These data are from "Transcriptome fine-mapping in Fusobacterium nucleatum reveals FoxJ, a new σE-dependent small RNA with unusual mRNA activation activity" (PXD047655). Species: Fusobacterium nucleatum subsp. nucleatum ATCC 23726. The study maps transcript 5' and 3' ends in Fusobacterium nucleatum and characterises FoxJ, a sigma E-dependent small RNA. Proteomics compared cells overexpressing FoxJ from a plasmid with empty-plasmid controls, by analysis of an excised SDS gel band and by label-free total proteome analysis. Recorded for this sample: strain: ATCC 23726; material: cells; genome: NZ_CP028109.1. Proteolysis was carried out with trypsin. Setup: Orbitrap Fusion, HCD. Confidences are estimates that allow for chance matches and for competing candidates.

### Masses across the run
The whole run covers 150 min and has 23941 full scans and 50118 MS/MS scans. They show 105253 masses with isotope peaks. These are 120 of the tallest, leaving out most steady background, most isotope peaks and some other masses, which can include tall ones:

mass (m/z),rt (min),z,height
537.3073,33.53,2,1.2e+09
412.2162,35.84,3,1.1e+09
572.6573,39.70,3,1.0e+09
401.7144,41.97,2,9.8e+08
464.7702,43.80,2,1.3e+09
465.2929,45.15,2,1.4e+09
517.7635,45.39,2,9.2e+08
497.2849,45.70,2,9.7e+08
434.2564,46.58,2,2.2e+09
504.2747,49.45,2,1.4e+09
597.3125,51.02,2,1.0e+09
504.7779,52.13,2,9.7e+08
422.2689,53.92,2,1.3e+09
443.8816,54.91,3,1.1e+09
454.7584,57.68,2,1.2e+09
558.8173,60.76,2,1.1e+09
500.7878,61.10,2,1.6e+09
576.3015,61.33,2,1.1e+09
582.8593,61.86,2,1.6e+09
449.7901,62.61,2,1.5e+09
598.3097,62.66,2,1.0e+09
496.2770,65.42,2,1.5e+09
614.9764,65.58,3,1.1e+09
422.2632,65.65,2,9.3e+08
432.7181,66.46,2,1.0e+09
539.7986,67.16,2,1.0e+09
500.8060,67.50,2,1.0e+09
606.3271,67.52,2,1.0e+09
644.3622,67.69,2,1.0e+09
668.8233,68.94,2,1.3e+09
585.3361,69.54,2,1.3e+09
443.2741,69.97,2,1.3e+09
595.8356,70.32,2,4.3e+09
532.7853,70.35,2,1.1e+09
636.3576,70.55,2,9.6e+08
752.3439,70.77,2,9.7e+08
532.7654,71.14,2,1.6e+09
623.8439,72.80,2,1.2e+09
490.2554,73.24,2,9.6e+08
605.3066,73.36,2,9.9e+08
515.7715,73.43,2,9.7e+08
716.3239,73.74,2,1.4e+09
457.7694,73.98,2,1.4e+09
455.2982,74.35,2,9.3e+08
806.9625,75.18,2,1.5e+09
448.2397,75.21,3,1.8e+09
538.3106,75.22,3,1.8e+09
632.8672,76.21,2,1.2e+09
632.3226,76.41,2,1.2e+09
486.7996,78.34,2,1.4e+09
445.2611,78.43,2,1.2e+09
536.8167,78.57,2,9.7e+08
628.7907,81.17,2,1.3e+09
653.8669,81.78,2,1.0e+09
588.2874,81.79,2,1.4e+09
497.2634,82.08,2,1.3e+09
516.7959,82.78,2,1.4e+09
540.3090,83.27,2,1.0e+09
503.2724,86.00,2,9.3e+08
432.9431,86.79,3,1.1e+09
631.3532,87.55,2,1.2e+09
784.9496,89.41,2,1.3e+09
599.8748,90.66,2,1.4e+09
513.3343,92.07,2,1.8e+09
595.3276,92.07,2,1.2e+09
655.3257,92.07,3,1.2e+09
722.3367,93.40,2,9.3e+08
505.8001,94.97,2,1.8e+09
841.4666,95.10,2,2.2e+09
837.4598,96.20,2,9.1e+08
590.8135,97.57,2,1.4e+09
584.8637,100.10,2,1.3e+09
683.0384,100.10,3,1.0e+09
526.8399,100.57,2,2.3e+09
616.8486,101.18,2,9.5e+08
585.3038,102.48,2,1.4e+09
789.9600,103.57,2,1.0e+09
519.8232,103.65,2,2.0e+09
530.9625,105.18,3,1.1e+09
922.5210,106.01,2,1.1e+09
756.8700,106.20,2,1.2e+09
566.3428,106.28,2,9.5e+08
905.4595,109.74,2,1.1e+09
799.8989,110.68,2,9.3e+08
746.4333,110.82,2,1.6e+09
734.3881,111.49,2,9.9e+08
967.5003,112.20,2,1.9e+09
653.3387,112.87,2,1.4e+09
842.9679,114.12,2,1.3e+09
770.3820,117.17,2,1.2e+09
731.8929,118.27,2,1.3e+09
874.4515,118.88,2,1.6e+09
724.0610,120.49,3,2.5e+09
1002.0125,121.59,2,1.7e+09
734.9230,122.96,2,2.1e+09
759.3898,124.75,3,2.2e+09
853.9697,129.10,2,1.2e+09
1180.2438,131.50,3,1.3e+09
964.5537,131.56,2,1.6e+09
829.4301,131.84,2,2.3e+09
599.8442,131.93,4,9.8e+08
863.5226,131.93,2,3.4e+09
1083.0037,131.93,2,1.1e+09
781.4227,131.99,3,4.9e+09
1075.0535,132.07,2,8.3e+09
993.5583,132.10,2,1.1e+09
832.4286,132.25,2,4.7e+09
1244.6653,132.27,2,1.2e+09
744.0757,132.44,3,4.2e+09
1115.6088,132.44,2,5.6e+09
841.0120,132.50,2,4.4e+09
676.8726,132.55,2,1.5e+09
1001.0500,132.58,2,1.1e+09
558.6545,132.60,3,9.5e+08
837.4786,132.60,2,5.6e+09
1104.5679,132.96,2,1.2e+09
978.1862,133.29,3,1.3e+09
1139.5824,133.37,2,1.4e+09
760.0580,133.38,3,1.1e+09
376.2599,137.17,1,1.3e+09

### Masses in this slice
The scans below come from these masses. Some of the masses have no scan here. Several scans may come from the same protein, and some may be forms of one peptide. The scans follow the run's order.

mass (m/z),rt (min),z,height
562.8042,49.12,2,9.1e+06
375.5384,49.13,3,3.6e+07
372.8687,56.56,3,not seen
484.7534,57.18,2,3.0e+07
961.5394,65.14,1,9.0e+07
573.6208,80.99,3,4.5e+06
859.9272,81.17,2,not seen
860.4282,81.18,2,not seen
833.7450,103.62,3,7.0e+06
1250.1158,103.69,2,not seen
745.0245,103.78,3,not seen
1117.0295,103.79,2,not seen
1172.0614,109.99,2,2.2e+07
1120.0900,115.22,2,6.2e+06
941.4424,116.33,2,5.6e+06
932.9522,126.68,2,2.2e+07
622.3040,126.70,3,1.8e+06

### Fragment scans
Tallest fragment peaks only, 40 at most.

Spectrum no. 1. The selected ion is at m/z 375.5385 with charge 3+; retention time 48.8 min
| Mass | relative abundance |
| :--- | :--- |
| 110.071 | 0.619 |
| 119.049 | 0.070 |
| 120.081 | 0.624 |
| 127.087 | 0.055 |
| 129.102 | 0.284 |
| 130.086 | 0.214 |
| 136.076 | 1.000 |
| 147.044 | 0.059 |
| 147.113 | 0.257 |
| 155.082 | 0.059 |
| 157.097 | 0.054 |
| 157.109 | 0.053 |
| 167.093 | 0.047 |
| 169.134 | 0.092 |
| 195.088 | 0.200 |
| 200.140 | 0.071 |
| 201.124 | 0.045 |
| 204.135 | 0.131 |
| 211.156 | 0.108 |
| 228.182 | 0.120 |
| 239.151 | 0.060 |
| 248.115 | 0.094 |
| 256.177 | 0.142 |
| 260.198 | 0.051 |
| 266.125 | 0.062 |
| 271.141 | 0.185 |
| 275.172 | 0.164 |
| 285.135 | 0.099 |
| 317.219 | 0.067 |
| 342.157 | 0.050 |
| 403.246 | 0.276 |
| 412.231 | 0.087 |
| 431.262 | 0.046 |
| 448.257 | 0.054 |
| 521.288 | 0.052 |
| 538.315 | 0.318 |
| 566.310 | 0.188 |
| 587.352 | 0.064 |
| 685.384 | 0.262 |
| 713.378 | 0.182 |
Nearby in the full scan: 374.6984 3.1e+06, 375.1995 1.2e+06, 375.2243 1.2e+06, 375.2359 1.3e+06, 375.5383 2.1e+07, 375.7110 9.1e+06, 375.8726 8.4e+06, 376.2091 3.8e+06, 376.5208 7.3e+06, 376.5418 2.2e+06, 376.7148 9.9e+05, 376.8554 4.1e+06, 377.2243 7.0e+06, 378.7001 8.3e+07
Rank 1: RVFYFHGAK, 0.99
From: MFS transporter (HMPREF0397_1482, D5RE47)
Identified fragments: immonium H 110.071, b2-NH3 2+ 120.081, y1-H2O 129.102, y1-NH3 130.086, immonium Y 136.076, y1 147.113, internal HG-CO 167.093, internal HG 195.088, y2-H2O 200.140, y2-NH3 201.124, a2 228.182, b2-NH3 239.151, b2 256.177, internal HGA 266.125, y3 275.172, internal FH 285.135, internal FHG 342.157, b3 403.246, y4 412.231, a4 538.315, b4 566.310, a5 685.384, b5 713.378

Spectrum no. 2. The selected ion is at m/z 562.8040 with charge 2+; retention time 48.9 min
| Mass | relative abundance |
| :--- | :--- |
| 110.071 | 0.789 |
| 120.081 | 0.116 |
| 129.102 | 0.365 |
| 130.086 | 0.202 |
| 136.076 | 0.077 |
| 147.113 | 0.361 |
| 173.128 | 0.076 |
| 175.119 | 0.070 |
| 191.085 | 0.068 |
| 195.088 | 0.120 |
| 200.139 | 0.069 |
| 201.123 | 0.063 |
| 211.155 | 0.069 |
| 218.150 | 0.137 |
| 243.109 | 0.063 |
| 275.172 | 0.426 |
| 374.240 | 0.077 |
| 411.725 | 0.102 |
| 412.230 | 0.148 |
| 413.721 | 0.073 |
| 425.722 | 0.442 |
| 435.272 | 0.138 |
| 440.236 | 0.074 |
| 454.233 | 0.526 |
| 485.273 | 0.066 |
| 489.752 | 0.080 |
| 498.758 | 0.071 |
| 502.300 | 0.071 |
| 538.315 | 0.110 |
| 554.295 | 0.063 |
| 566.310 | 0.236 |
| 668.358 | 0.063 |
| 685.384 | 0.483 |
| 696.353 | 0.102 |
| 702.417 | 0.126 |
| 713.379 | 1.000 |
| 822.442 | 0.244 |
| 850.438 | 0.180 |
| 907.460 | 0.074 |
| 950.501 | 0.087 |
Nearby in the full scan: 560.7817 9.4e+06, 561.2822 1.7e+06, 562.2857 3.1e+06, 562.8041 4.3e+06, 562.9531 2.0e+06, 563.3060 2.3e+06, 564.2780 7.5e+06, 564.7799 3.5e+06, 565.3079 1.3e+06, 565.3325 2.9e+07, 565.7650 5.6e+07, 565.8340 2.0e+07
The same neutral mass as scan 1, in a different charge state and at about the same time. Recurring here: that scan's b4, b5, y1, y3 and y4.
Rank 1: RVFYFHGAK, 0.99
From: MFS transporter (HMPREF0397_1482, D5RE47)
Identified fragments: immonium H 110.071, immonium F 120.081, y1-H2O 129.102, y1-NH3 130.086, immonium Y 136.076, y1 147.113, internal HG 195.088, y2-H2O 200.139, y2-NH3 201.123, y2 218.150, y3 275.172, y4 412.230, b6 2+ 425.722, b7 2+ 454.233, b8 2+ 489.752, a4 538.315, precursor-NH3 2+ 554.295, b4 566.310, a5 685.384, b5-NH3 696.353, b5 713.379, a6 822.442, b6 850.438, b7 907.460

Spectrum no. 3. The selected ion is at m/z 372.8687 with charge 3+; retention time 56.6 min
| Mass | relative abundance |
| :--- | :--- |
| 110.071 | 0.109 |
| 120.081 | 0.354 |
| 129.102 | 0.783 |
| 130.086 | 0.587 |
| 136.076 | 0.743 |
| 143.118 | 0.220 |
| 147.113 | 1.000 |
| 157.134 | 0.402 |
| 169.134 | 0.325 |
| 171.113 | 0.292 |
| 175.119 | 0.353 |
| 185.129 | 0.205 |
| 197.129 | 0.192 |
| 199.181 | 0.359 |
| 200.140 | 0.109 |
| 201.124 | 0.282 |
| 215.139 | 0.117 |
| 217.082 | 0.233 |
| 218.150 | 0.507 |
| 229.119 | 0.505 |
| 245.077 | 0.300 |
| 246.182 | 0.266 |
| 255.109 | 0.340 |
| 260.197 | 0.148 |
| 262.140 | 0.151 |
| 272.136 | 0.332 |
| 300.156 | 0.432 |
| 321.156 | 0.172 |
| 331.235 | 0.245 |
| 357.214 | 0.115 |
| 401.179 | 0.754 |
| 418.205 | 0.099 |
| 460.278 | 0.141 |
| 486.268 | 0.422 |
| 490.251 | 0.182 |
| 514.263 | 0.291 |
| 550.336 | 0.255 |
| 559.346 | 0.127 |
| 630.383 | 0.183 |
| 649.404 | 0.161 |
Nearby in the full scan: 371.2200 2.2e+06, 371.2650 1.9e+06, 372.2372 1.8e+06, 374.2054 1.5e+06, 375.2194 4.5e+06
Rank 1: DREILDEVK, 0.99
From: MFS transporter (HMPREF0397_1482, D5RE47)
Identified fragments: y1-H2O 129.102, y1-NH3 130.086, y1 147.113, y2 246.182, b2-NH3 255.109, b2 272.136, y3-H2O 357.214, b3 401.179, a4 486.268, y4 490.251, b4 514.263

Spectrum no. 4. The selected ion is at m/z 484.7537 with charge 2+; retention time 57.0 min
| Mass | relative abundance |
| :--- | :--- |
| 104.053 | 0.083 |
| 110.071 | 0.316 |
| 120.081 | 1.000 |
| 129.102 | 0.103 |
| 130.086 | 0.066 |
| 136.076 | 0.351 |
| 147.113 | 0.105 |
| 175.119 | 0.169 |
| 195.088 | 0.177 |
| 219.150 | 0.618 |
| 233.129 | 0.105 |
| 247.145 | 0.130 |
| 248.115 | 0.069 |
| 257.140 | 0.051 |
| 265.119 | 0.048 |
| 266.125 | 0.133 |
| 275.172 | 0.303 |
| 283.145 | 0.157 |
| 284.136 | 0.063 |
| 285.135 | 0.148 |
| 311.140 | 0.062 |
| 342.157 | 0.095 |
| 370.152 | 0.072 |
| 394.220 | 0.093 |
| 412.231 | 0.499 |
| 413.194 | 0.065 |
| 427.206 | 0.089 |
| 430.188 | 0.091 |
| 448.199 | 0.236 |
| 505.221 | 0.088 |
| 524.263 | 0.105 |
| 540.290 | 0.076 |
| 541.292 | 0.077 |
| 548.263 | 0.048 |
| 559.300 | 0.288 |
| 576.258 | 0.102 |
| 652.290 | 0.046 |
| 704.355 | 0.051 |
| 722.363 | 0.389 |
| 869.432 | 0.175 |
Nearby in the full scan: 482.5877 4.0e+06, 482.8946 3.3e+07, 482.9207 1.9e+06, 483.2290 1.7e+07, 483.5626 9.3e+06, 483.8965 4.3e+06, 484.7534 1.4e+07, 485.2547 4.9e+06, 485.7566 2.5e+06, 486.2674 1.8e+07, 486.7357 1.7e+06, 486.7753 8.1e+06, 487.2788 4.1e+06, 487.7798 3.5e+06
Compared with scan 2, this peptide measures about 156.10 Da lighter. Shared peaks include scan 2's y1, y3 and y4.
Rank 1: VFYFHGAK, 0.99
From: MFS transporter (HMPREF0397_1482, D5RE47)
Identified fragments: immonium H 110.071, immonium F 120.081, y1-H2O 129.102, y1-NH3 130.086, immonium Y 136.076, y1 147.113, internal HG 195.088, a2 219.150, b2 247.145, internal FH-CO 257.140, internal HGA 266.125, y3 275.172, internal FY-CO 283.145, internal FH 285.135, internal FY 311.140, internal FHG 342.157, y4-H2O 394.220, y4 412.231, internal FHGA 413.194, internal YFH 448.199, internal YFHG 505.221, y5 559.300, y6 722.363, y7 869.432

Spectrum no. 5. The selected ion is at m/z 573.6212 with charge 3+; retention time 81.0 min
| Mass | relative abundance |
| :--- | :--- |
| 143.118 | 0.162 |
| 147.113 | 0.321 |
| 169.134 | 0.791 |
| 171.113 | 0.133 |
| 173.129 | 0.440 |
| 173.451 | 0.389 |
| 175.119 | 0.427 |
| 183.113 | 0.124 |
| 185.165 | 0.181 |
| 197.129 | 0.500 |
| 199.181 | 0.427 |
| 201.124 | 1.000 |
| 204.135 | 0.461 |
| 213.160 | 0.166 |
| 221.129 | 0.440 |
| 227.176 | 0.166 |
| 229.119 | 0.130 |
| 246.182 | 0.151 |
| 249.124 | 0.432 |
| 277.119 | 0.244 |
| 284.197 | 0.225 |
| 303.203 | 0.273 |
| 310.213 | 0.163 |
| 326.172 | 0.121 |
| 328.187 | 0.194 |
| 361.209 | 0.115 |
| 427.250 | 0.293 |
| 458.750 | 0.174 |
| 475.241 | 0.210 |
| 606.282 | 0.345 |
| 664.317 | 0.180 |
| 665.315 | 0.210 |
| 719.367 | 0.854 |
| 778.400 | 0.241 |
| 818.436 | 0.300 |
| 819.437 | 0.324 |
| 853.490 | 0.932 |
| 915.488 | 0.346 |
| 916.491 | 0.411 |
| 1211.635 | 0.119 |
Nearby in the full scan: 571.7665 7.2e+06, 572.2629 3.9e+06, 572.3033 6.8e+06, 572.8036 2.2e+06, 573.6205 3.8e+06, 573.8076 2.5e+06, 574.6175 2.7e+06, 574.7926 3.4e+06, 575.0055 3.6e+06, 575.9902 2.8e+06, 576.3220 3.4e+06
Rank 1: VTFEMDSNHELIVGK, 0.90
From: MFS transporter (HMPREF0397_1482, D5RE47)
Identified fragments: y1 147.113, a2 173.129, b2-H2O 183.113, b2 201.124, y2 204.135, y3 303.203
Further peaks fit a co-eluting peptide: DLPVLMYHR, 2+, precursor 572.30. Ions: y1 175.119, b2 229.119, b3 326.172, y3 475.241, y4 606.282, y5 719.367, y6 818.436, y7 915.488

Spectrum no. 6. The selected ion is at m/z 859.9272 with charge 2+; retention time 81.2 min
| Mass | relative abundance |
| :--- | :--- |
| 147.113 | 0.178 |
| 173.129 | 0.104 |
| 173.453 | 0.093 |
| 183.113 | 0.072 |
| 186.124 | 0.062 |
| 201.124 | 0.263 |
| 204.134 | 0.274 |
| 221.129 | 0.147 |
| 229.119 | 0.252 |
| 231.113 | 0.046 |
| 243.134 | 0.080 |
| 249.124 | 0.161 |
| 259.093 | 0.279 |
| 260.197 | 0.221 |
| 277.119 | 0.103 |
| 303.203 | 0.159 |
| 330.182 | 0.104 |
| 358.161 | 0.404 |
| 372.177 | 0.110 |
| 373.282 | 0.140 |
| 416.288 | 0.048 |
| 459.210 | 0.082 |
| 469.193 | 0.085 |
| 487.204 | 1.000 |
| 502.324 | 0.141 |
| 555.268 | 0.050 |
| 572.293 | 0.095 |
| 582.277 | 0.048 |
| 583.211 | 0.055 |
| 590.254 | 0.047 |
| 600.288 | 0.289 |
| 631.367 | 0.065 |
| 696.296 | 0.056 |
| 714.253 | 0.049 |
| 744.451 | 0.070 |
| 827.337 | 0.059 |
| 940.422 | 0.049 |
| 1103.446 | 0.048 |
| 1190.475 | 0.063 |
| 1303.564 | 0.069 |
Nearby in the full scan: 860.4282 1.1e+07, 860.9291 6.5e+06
The same neutral mass as scan 5, in a different charge state and at about the same time. Shared peaks include scan 5's b2, y1, y2 and y3.
Rank 1: VTFEMDSNHELIVGK, 0.90
From: MFS transporter (HMPREF0397_1482, D5RE47)
Identified fragments: y1 147.113, a2 173.129, b2-H2O 183.113, y2-H2O 186.124, b2 201.124, y2 204.134, y3 303.203, b3-H2O 330.182, y4 416.288, b10 1190.475, b11 1303.564

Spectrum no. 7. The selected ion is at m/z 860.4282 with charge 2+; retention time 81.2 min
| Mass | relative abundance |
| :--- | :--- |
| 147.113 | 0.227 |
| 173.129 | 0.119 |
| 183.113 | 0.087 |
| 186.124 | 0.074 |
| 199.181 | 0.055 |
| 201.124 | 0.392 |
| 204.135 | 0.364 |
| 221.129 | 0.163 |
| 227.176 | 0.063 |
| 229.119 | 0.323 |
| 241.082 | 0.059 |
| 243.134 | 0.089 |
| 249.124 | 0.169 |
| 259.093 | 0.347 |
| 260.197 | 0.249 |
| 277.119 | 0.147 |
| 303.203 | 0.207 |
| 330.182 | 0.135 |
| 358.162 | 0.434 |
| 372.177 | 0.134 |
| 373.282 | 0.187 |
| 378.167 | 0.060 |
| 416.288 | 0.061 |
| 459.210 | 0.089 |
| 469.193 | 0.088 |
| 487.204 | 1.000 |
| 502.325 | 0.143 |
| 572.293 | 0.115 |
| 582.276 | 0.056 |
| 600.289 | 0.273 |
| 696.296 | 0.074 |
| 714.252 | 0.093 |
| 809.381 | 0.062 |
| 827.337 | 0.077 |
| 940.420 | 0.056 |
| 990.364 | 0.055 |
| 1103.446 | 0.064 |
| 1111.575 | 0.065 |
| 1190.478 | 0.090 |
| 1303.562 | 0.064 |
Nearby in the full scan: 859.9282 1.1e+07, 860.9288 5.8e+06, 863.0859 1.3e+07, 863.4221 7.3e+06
Rank 1: VTFEMDSNHELIVGK selected as M+1, 0.99
From: MFS transporter (HMPREF0397_1482, D5RE47)
Identified fragments: y1 147.113, a2 173.129, b2-H2O 183.113, y2-H2O 186.124, b2 201.124, y2 204.135, y3 303.203, b3-H2O 330.182, internal TFE 378.167, y4 416.288, y10 1111.575, b10 1190.478, b11 1303.562

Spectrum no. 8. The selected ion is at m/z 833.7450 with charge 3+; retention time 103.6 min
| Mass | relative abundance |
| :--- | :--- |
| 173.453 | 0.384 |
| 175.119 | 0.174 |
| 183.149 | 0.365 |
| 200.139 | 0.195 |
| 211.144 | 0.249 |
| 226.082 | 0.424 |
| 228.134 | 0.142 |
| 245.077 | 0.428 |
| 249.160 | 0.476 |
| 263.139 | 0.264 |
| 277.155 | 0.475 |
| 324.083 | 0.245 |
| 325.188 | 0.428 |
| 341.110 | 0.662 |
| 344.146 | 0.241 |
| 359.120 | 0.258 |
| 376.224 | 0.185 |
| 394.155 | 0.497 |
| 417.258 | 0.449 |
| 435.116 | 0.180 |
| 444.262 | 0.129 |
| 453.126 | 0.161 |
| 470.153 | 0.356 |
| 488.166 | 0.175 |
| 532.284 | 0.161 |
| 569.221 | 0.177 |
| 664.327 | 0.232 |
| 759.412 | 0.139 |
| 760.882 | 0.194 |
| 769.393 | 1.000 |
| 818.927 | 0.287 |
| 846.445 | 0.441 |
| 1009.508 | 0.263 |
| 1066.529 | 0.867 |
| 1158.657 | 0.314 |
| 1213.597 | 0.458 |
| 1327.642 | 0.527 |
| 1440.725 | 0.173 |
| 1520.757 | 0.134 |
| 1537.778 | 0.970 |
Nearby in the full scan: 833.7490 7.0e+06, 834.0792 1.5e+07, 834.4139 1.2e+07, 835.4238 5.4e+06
Rank 1: ENDEVYIVPLNFGYSNIDNKR, 0.99
From: MFS transporter (HMPREF0397_1482, D5RE47)
Identified fragments: y1 175.119, internal PL-CO 183.149, internal LN-CO 200.139, internal PL 211.144, b2-H2O 226.082, internal LN 228.134, internal DE 245.077, internal YI-CO 249.160, internal VY 263.139, internal YI 277.155, internal PLN 325.188, b3-H2O 341.110, internal DEV 344.146, b3 359.120, internal VYI 376.224, y3 417.258, b4-H2O 470.153, b4 488.166, y4 532.284, b5-H2O 569.221, y11 2+ 664.327, y6 759.412, y13-NH3 2+ 760.882, y13 2+ 769.393, y14 2+ 818.927, y7 846.445, y8 1009.508, y9 1066.529, y10 1213.597, y11 1327.642, y12 1440.725, y13-NH3 1520.757, y13 1537.778

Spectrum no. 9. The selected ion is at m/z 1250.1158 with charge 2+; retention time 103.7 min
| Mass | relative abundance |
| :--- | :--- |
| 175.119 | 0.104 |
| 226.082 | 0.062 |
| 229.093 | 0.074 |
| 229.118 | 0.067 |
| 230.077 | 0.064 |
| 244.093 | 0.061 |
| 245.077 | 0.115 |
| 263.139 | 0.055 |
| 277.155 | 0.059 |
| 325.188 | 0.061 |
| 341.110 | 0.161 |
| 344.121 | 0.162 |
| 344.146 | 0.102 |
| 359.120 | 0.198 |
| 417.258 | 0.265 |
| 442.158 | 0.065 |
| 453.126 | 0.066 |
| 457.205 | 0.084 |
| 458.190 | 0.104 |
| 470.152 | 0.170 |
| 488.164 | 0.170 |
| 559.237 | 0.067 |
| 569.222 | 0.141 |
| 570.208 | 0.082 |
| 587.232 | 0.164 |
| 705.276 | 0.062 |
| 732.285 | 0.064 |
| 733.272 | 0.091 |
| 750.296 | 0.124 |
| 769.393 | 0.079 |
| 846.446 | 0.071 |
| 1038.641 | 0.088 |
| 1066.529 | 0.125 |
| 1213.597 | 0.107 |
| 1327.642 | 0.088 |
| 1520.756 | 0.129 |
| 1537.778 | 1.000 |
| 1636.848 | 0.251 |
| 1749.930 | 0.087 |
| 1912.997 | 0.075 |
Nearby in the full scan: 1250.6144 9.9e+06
Same neutral mass as scan 8, at another charge and at about the same time. Shared peaks include that scan's y1, y3, y7, y9, y10, y11, y13 and y13 2+.
Rank 1: ENDEVYIVPLNFGYSNIDNKR, 0.99
From: MFS transporter (HMPREF0397_1482, D5RE47)
Identified fragments: y1 175.119, b2-H2O 226.082, internal EV 229.118, internal ND 230.077, b2 244.093, internal DE 245.077, internal VY 263.139, internal YI 277.155, internal PLN 325.188, b3-H2O 341.110, internal DEV 344.146, b3 359.120, y3 417.258, internal NIDN 457.205, internal NDEV 458.190, b4-H2O 470.152, b4 488.164, a5 559.237, b5-H2O 569.222, b5-NH3 570.208, b5 587.232, b6-H2O 732.285, b6-NH3 733.272, b6 750.296, y13 2+ 769.393, y7 846.446, y9 1066.529, y10 1213.597, y11 1327.642, y13-NH3 1520.756, y13 1537.778, y14 1636.848, y15 1749.930, y16 1912.997

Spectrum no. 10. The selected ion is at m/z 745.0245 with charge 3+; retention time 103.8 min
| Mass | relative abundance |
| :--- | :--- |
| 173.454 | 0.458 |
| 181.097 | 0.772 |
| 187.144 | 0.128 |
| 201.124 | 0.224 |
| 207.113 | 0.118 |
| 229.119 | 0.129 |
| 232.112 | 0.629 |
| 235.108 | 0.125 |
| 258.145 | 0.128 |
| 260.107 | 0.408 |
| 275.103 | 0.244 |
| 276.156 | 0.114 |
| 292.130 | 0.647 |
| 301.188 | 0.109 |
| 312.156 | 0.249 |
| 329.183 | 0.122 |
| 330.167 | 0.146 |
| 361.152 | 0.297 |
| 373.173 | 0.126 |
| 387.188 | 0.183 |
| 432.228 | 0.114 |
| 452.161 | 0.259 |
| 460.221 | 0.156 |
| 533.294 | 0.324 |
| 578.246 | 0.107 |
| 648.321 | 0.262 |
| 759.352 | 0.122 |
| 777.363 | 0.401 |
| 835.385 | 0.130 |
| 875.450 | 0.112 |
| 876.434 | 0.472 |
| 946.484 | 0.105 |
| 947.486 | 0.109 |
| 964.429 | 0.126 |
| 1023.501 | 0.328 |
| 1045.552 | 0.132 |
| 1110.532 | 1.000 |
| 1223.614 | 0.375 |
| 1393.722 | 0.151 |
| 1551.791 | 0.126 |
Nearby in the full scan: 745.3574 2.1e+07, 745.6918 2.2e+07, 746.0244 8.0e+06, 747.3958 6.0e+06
Rank 1: YQC[Carbamidomethyl]VMGTGLISFVEDKEEK, 0.99
From: MFS transporter (HMPREF0397_1482, D5RE47)
Identified fragments: internal IS 201.124, internal SF-CO 207.113, internal VE 229.119, internal C[Carbamidomethyl]V-CO 232.112, internal SF 235.108, y2-H2O 258.145, internal C[Carbamidomethyl]V 260.107, b2-NH3 275.103, y2 276.156, b2 292.130, internal GTGL 329.183, internal EDK 373.173, y3-H2O 387.188, b3 452.161, y4 533.294, y5 648.321, y6-H2O 759.352, y6 777.363, y7 876.434, y8 1023.501, y9 1110.532, y10 1223.614, y12 1393.722, y14 1551.791

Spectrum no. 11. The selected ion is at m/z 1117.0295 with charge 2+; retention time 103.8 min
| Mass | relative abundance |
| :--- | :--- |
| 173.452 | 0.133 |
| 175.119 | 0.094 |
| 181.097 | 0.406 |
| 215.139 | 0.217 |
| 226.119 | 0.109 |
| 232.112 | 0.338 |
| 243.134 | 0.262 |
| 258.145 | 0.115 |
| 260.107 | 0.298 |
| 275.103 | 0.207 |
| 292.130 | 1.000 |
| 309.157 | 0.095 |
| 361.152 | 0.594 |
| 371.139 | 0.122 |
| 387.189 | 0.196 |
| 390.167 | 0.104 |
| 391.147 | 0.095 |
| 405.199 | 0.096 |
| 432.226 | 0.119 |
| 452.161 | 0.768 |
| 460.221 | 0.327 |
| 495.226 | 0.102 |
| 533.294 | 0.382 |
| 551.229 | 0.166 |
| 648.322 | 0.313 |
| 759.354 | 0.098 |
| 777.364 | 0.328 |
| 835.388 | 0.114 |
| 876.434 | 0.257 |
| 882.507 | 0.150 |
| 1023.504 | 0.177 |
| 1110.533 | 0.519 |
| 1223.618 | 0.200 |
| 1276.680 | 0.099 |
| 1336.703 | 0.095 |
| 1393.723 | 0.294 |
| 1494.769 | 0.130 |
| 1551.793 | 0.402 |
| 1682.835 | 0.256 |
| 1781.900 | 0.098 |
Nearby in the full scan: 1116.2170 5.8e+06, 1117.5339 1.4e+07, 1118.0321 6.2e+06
Same neutral mass as scan 10, in a different charge state and at about the same time. The peaks in common include scan 10's y5, y6, y7, y8, y9, y10, y12 and y14.
Rank 1: YQC[Carbamidomethyl]VMGTGLISFVEDKEEK, 0.99
From: MFS transporter (HMPREF0397_1482, D5RE47)
Identified fragments: internal C[Carbamidomethyl]V-CO 232.112, y2-H2O 258.145, internal C[Carbamidomethyl]V 260.107, b2-NH3 275.103, b2 292.130, y3-H2O 387.189, internal C[Carbamidomethyl]VM 391.147, y3 405.199, b3 452.161, y4 533.294, b4 551.229, y5 648.322, y6-H2O 759.354, y6 777.364, y7 876.434, y8 1023.504, y9 1110.533, y10 1223.618, y11 1336.703, y12 1393.723, y13 1494.769, y14 1551.793, y15 1682.835, y16 1781.900

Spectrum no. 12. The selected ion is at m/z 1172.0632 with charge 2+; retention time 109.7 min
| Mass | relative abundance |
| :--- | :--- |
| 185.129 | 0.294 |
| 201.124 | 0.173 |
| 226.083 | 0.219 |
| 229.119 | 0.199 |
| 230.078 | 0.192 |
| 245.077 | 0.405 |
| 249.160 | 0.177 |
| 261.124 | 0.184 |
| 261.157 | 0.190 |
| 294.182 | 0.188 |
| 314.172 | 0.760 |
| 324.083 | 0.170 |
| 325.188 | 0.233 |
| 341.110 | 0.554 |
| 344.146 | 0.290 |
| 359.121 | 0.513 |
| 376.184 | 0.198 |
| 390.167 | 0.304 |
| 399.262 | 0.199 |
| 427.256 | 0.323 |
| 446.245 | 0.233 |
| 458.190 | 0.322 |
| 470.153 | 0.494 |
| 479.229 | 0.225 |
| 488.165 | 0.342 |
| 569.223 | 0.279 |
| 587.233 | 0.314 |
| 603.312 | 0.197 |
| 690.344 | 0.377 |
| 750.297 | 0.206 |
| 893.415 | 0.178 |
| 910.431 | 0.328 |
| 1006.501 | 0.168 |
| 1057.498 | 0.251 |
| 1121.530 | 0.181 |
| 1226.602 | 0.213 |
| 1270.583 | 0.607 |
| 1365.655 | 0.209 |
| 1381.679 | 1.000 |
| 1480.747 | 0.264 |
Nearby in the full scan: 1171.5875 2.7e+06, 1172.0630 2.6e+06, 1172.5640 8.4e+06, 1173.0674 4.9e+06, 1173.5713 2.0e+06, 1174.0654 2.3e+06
Relative to scan 8, the neutral mass is about 156.10 Da lighter. Shared peaks include scan 8's b3 and b4. Moved by the same mass: that scan's y3 to 261.157 (y2 here), y4 to 376.184 (y3 here), y6 to 603.312 (y5 here), y7 to 690.344 (y6 here), y9 to 910.431 (y8 here).
Rank 1: ENDEVYIVPLNFGYSNIDNK, 0.99
From: MFS transporter (HMPREF0397_1482, D5RE47)
Identified fragments: internal EV-CO 201.124, b2-H2O 226.083, internal EV 229.119, internal ND 230.078, internal DE 245.077, y2 261.157, internal PLN 325.188, b3-H2O 341.110, internal DEV 344.146, b3 359.121, y3 376.184, internal NDEV 458.190, b4-H2O 470.153, b4 488.165, b5-H2O 569.223, b5 587.233, y5 603.312, y6 690.344, b6 750.297, y8 910.431, y9 1057.498, y12 1381.679, y13 1480.747

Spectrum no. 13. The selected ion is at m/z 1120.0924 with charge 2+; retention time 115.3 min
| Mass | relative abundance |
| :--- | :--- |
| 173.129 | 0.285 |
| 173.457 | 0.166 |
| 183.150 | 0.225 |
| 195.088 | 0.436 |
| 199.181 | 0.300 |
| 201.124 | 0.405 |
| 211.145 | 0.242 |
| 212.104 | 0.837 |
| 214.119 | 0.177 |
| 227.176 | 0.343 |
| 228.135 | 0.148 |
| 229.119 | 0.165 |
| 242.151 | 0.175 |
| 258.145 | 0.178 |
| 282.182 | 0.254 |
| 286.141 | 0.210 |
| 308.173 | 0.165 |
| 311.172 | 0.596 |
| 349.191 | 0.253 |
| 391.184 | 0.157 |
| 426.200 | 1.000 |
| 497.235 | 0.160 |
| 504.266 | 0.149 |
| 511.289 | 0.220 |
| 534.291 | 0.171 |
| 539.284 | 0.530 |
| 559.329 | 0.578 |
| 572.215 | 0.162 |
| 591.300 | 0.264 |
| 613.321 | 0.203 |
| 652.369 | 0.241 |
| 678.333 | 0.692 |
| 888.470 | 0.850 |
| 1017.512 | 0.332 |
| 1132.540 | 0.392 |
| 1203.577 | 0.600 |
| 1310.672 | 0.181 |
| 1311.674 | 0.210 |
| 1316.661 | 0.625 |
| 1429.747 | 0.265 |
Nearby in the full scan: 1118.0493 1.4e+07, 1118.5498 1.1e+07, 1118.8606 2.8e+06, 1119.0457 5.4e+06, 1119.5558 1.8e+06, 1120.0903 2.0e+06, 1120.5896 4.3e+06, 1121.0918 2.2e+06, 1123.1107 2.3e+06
Rank 1: SLAPNVDLILADEPISSLDEK, 0.99
From: Phosphonates import ATP-binding protein PhnC (phnC, Q8REG7)
Identified fragments: a2 173.129, b2 201.124, y2-H2O 258.145, internal LAP 282.182, internal PNV 311.172, y3 391.184, internal PNVD 426.200, y4 504.266, internal PNVDL 539.284, y5 591.300, internal PISSLD 613.321, internal PNVDLI 652.369, y6 678.333, y8 888.470, y9 1017.512, y10 1132.540, y11 1203.577, y12 1316.661, y13 1429.747

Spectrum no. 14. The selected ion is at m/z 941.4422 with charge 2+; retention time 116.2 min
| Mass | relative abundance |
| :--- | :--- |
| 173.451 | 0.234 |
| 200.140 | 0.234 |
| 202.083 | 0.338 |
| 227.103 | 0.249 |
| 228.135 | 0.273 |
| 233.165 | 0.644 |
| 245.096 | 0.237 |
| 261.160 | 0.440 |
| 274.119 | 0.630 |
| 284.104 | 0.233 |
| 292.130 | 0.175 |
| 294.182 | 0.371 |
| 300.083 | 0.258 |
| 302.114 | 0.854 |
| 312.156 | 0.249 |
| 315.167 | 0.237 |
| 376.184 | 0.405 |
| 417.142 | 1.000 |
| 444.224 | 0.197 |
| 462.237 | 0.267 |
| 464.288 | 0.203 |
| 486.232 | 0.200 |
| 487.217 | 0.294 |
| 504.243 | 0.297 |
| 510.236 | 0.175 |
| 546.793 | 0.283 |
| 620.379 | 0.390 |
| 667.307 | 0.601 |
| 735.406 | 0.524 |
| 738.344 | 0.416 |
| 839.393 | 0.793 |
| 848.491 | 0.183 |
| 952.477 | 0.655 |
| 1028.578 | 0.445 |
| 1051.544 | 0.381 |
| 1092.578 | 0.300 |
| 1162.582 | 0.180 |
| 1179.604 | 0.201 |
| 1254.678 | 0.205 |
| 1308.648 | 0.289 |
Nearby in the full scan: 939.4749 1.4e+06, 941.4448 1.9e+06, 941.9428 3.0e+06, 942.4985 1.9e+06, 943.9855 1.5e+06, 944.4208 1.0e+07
Rank 1: DWDFPEPM[Oxidation]LN[Deamidated]GVAVFK, 0.99
From: MFS transporter (HMPREF0397_1482, D5RE47)
Identified fragments: internal GVA 228.135, a2 274.119, b2-H2O 284.104, y2 294.182, b2 302.114, b3 417.142, y4 464.288, y10 2+ 546.793, y6 620.379, y7 735.406, y8 848.491, y10-CH4SO 1028.578, y10 1092.578, y12-CH4SO 1254.678

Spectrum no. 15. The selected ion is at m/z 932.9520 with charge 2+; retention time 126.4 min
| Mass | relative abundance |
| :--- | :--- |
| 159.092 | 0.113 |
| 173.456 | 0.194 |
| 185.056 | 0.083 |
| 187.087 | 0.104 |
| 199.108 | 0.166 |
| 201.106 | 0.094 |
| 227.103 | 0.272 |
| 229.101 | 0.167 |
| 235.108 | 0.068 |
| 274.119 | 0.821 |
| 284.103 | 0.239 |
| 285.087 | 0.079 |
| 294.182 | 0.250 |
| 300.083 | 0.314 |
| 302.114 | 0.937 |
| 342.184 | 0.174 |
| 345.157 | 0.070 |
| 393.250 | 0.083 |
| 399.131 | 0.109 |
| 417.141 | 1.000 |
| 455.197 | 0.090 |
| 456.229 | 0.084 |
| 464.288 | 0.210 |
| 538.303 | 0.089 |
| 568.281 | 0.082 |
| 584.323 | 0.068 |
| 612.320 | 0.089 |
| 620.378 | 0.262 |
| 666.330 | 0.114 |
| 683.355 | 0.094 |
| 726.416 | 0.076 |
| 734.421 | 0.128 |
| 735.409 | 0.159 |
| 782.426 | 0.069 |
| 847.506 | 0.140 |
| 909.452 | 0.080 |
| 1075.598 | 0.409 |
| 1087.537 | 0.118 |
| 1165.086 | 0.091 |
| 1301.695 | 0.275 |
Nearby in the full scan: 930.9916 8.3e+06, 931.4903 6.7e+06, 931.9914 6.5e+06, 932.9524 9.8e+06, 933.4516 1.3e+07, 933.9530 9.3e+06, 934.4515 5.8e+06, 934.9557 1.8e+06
Relative to scan 14, the neutral mass is about 16.98 Da lighter. Shared peaks include scan 14's b2, b3, y2, y4 and y6. Moved by the same mass, divided by the ion's charge: scan 14's y10 to 1075.598, y10 2+ to 538.303.
Rank 1: DWDFPEPMLNGVAVFK, 0.99
From: MFS transporter (HMPREF0397_1482, D5RE47)
Identified fragments: immonium W 159.092, internal PE-CO 199.108, internal PM-CO 201.106, internal PE 227.103, internal PM 229.101, a2 274.119, b2-H2O 284.103, y2 294.182, b2 302.114, internal PML 342.184, y3 393.250, b3-H2O 399.131, b3 417.141, internal PEPM 455.197, internal PMLN 456.229, y4 464.288, y10 2+ 538.303, internal PEPML 568.281, internal PMLNGV 612.320, y6 620.378, y7 734.421, y8 847.506, y10 1075.598, y12 1301.695

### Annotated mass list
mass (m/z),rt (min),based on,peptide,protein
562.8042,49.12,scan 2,RVFYFHGAK,MFS transporter (D5RE47)
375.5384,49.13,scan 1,RVFYFHGAK,MFS transporter (D5RE47)
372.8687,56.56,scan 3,DREILDEVK,MFS transporter (D5RE47)
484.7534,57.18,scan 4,VFYFHGAK,MFS transporter (D5RE47)
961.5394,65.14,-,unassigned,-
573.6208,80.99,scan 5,VTFEMDSNHELIVGK,MFS transporter (D5RE47)
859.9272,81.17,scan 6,VTFEMDSNHELIVGK,MFS transporter (D5RE47)
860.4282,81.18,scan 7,VTFEMDSNHELIVGK selected as M+1,MFS transporter (D5RE47)
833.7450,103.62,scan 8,ENDEVYIVPLNFGYSNIDNKR,MFS transporter (D5RE47)
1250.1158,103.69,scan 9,ENDEVYIVPLNFGYSNIDNKR,MFS transporter (D5RE47)
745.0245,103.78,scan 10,YQC[Carbamidomethyl]VMGTGLISFVEDKEEK,MFS transporter (D5RE47)
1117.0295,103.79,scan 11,YQC[Carbamidomethyl]VMGTGLISFVEDKEEK,MFS transporter (D5RE47)
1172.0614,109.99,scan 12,ENDEVYIVPLNFGYSNIDNK,MFS transporter (D5RE47)
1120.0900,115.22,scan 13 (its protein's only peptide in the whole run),SLAPNVDLILADEPISSLDEK,phnC (rests on one peptide)
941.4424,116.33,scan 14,DWDFPEPM[Oxidation]LN[Deamidated]GVAVFK,MFS transporter (D5RE47)
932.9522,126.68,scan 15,DWDFPEPMLNGVAVFK,MFS transporter (D5RE47)
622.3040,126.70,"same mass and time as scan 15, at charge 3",DWDFPEPMLNGVAVFK,MFS transporter (D5RE47)

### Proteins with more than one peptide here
- Scans 1, 2, 3, 4, 5, 6, 7, 8, 9, 10, 11, 12, 14 and 15: 8 peptides of MFS transporter (HMPREF0397_1482, D5RE47). These scans cover residues 5-13, 32-60, 74-88, 97-115 and 131-146 of its 158 residues.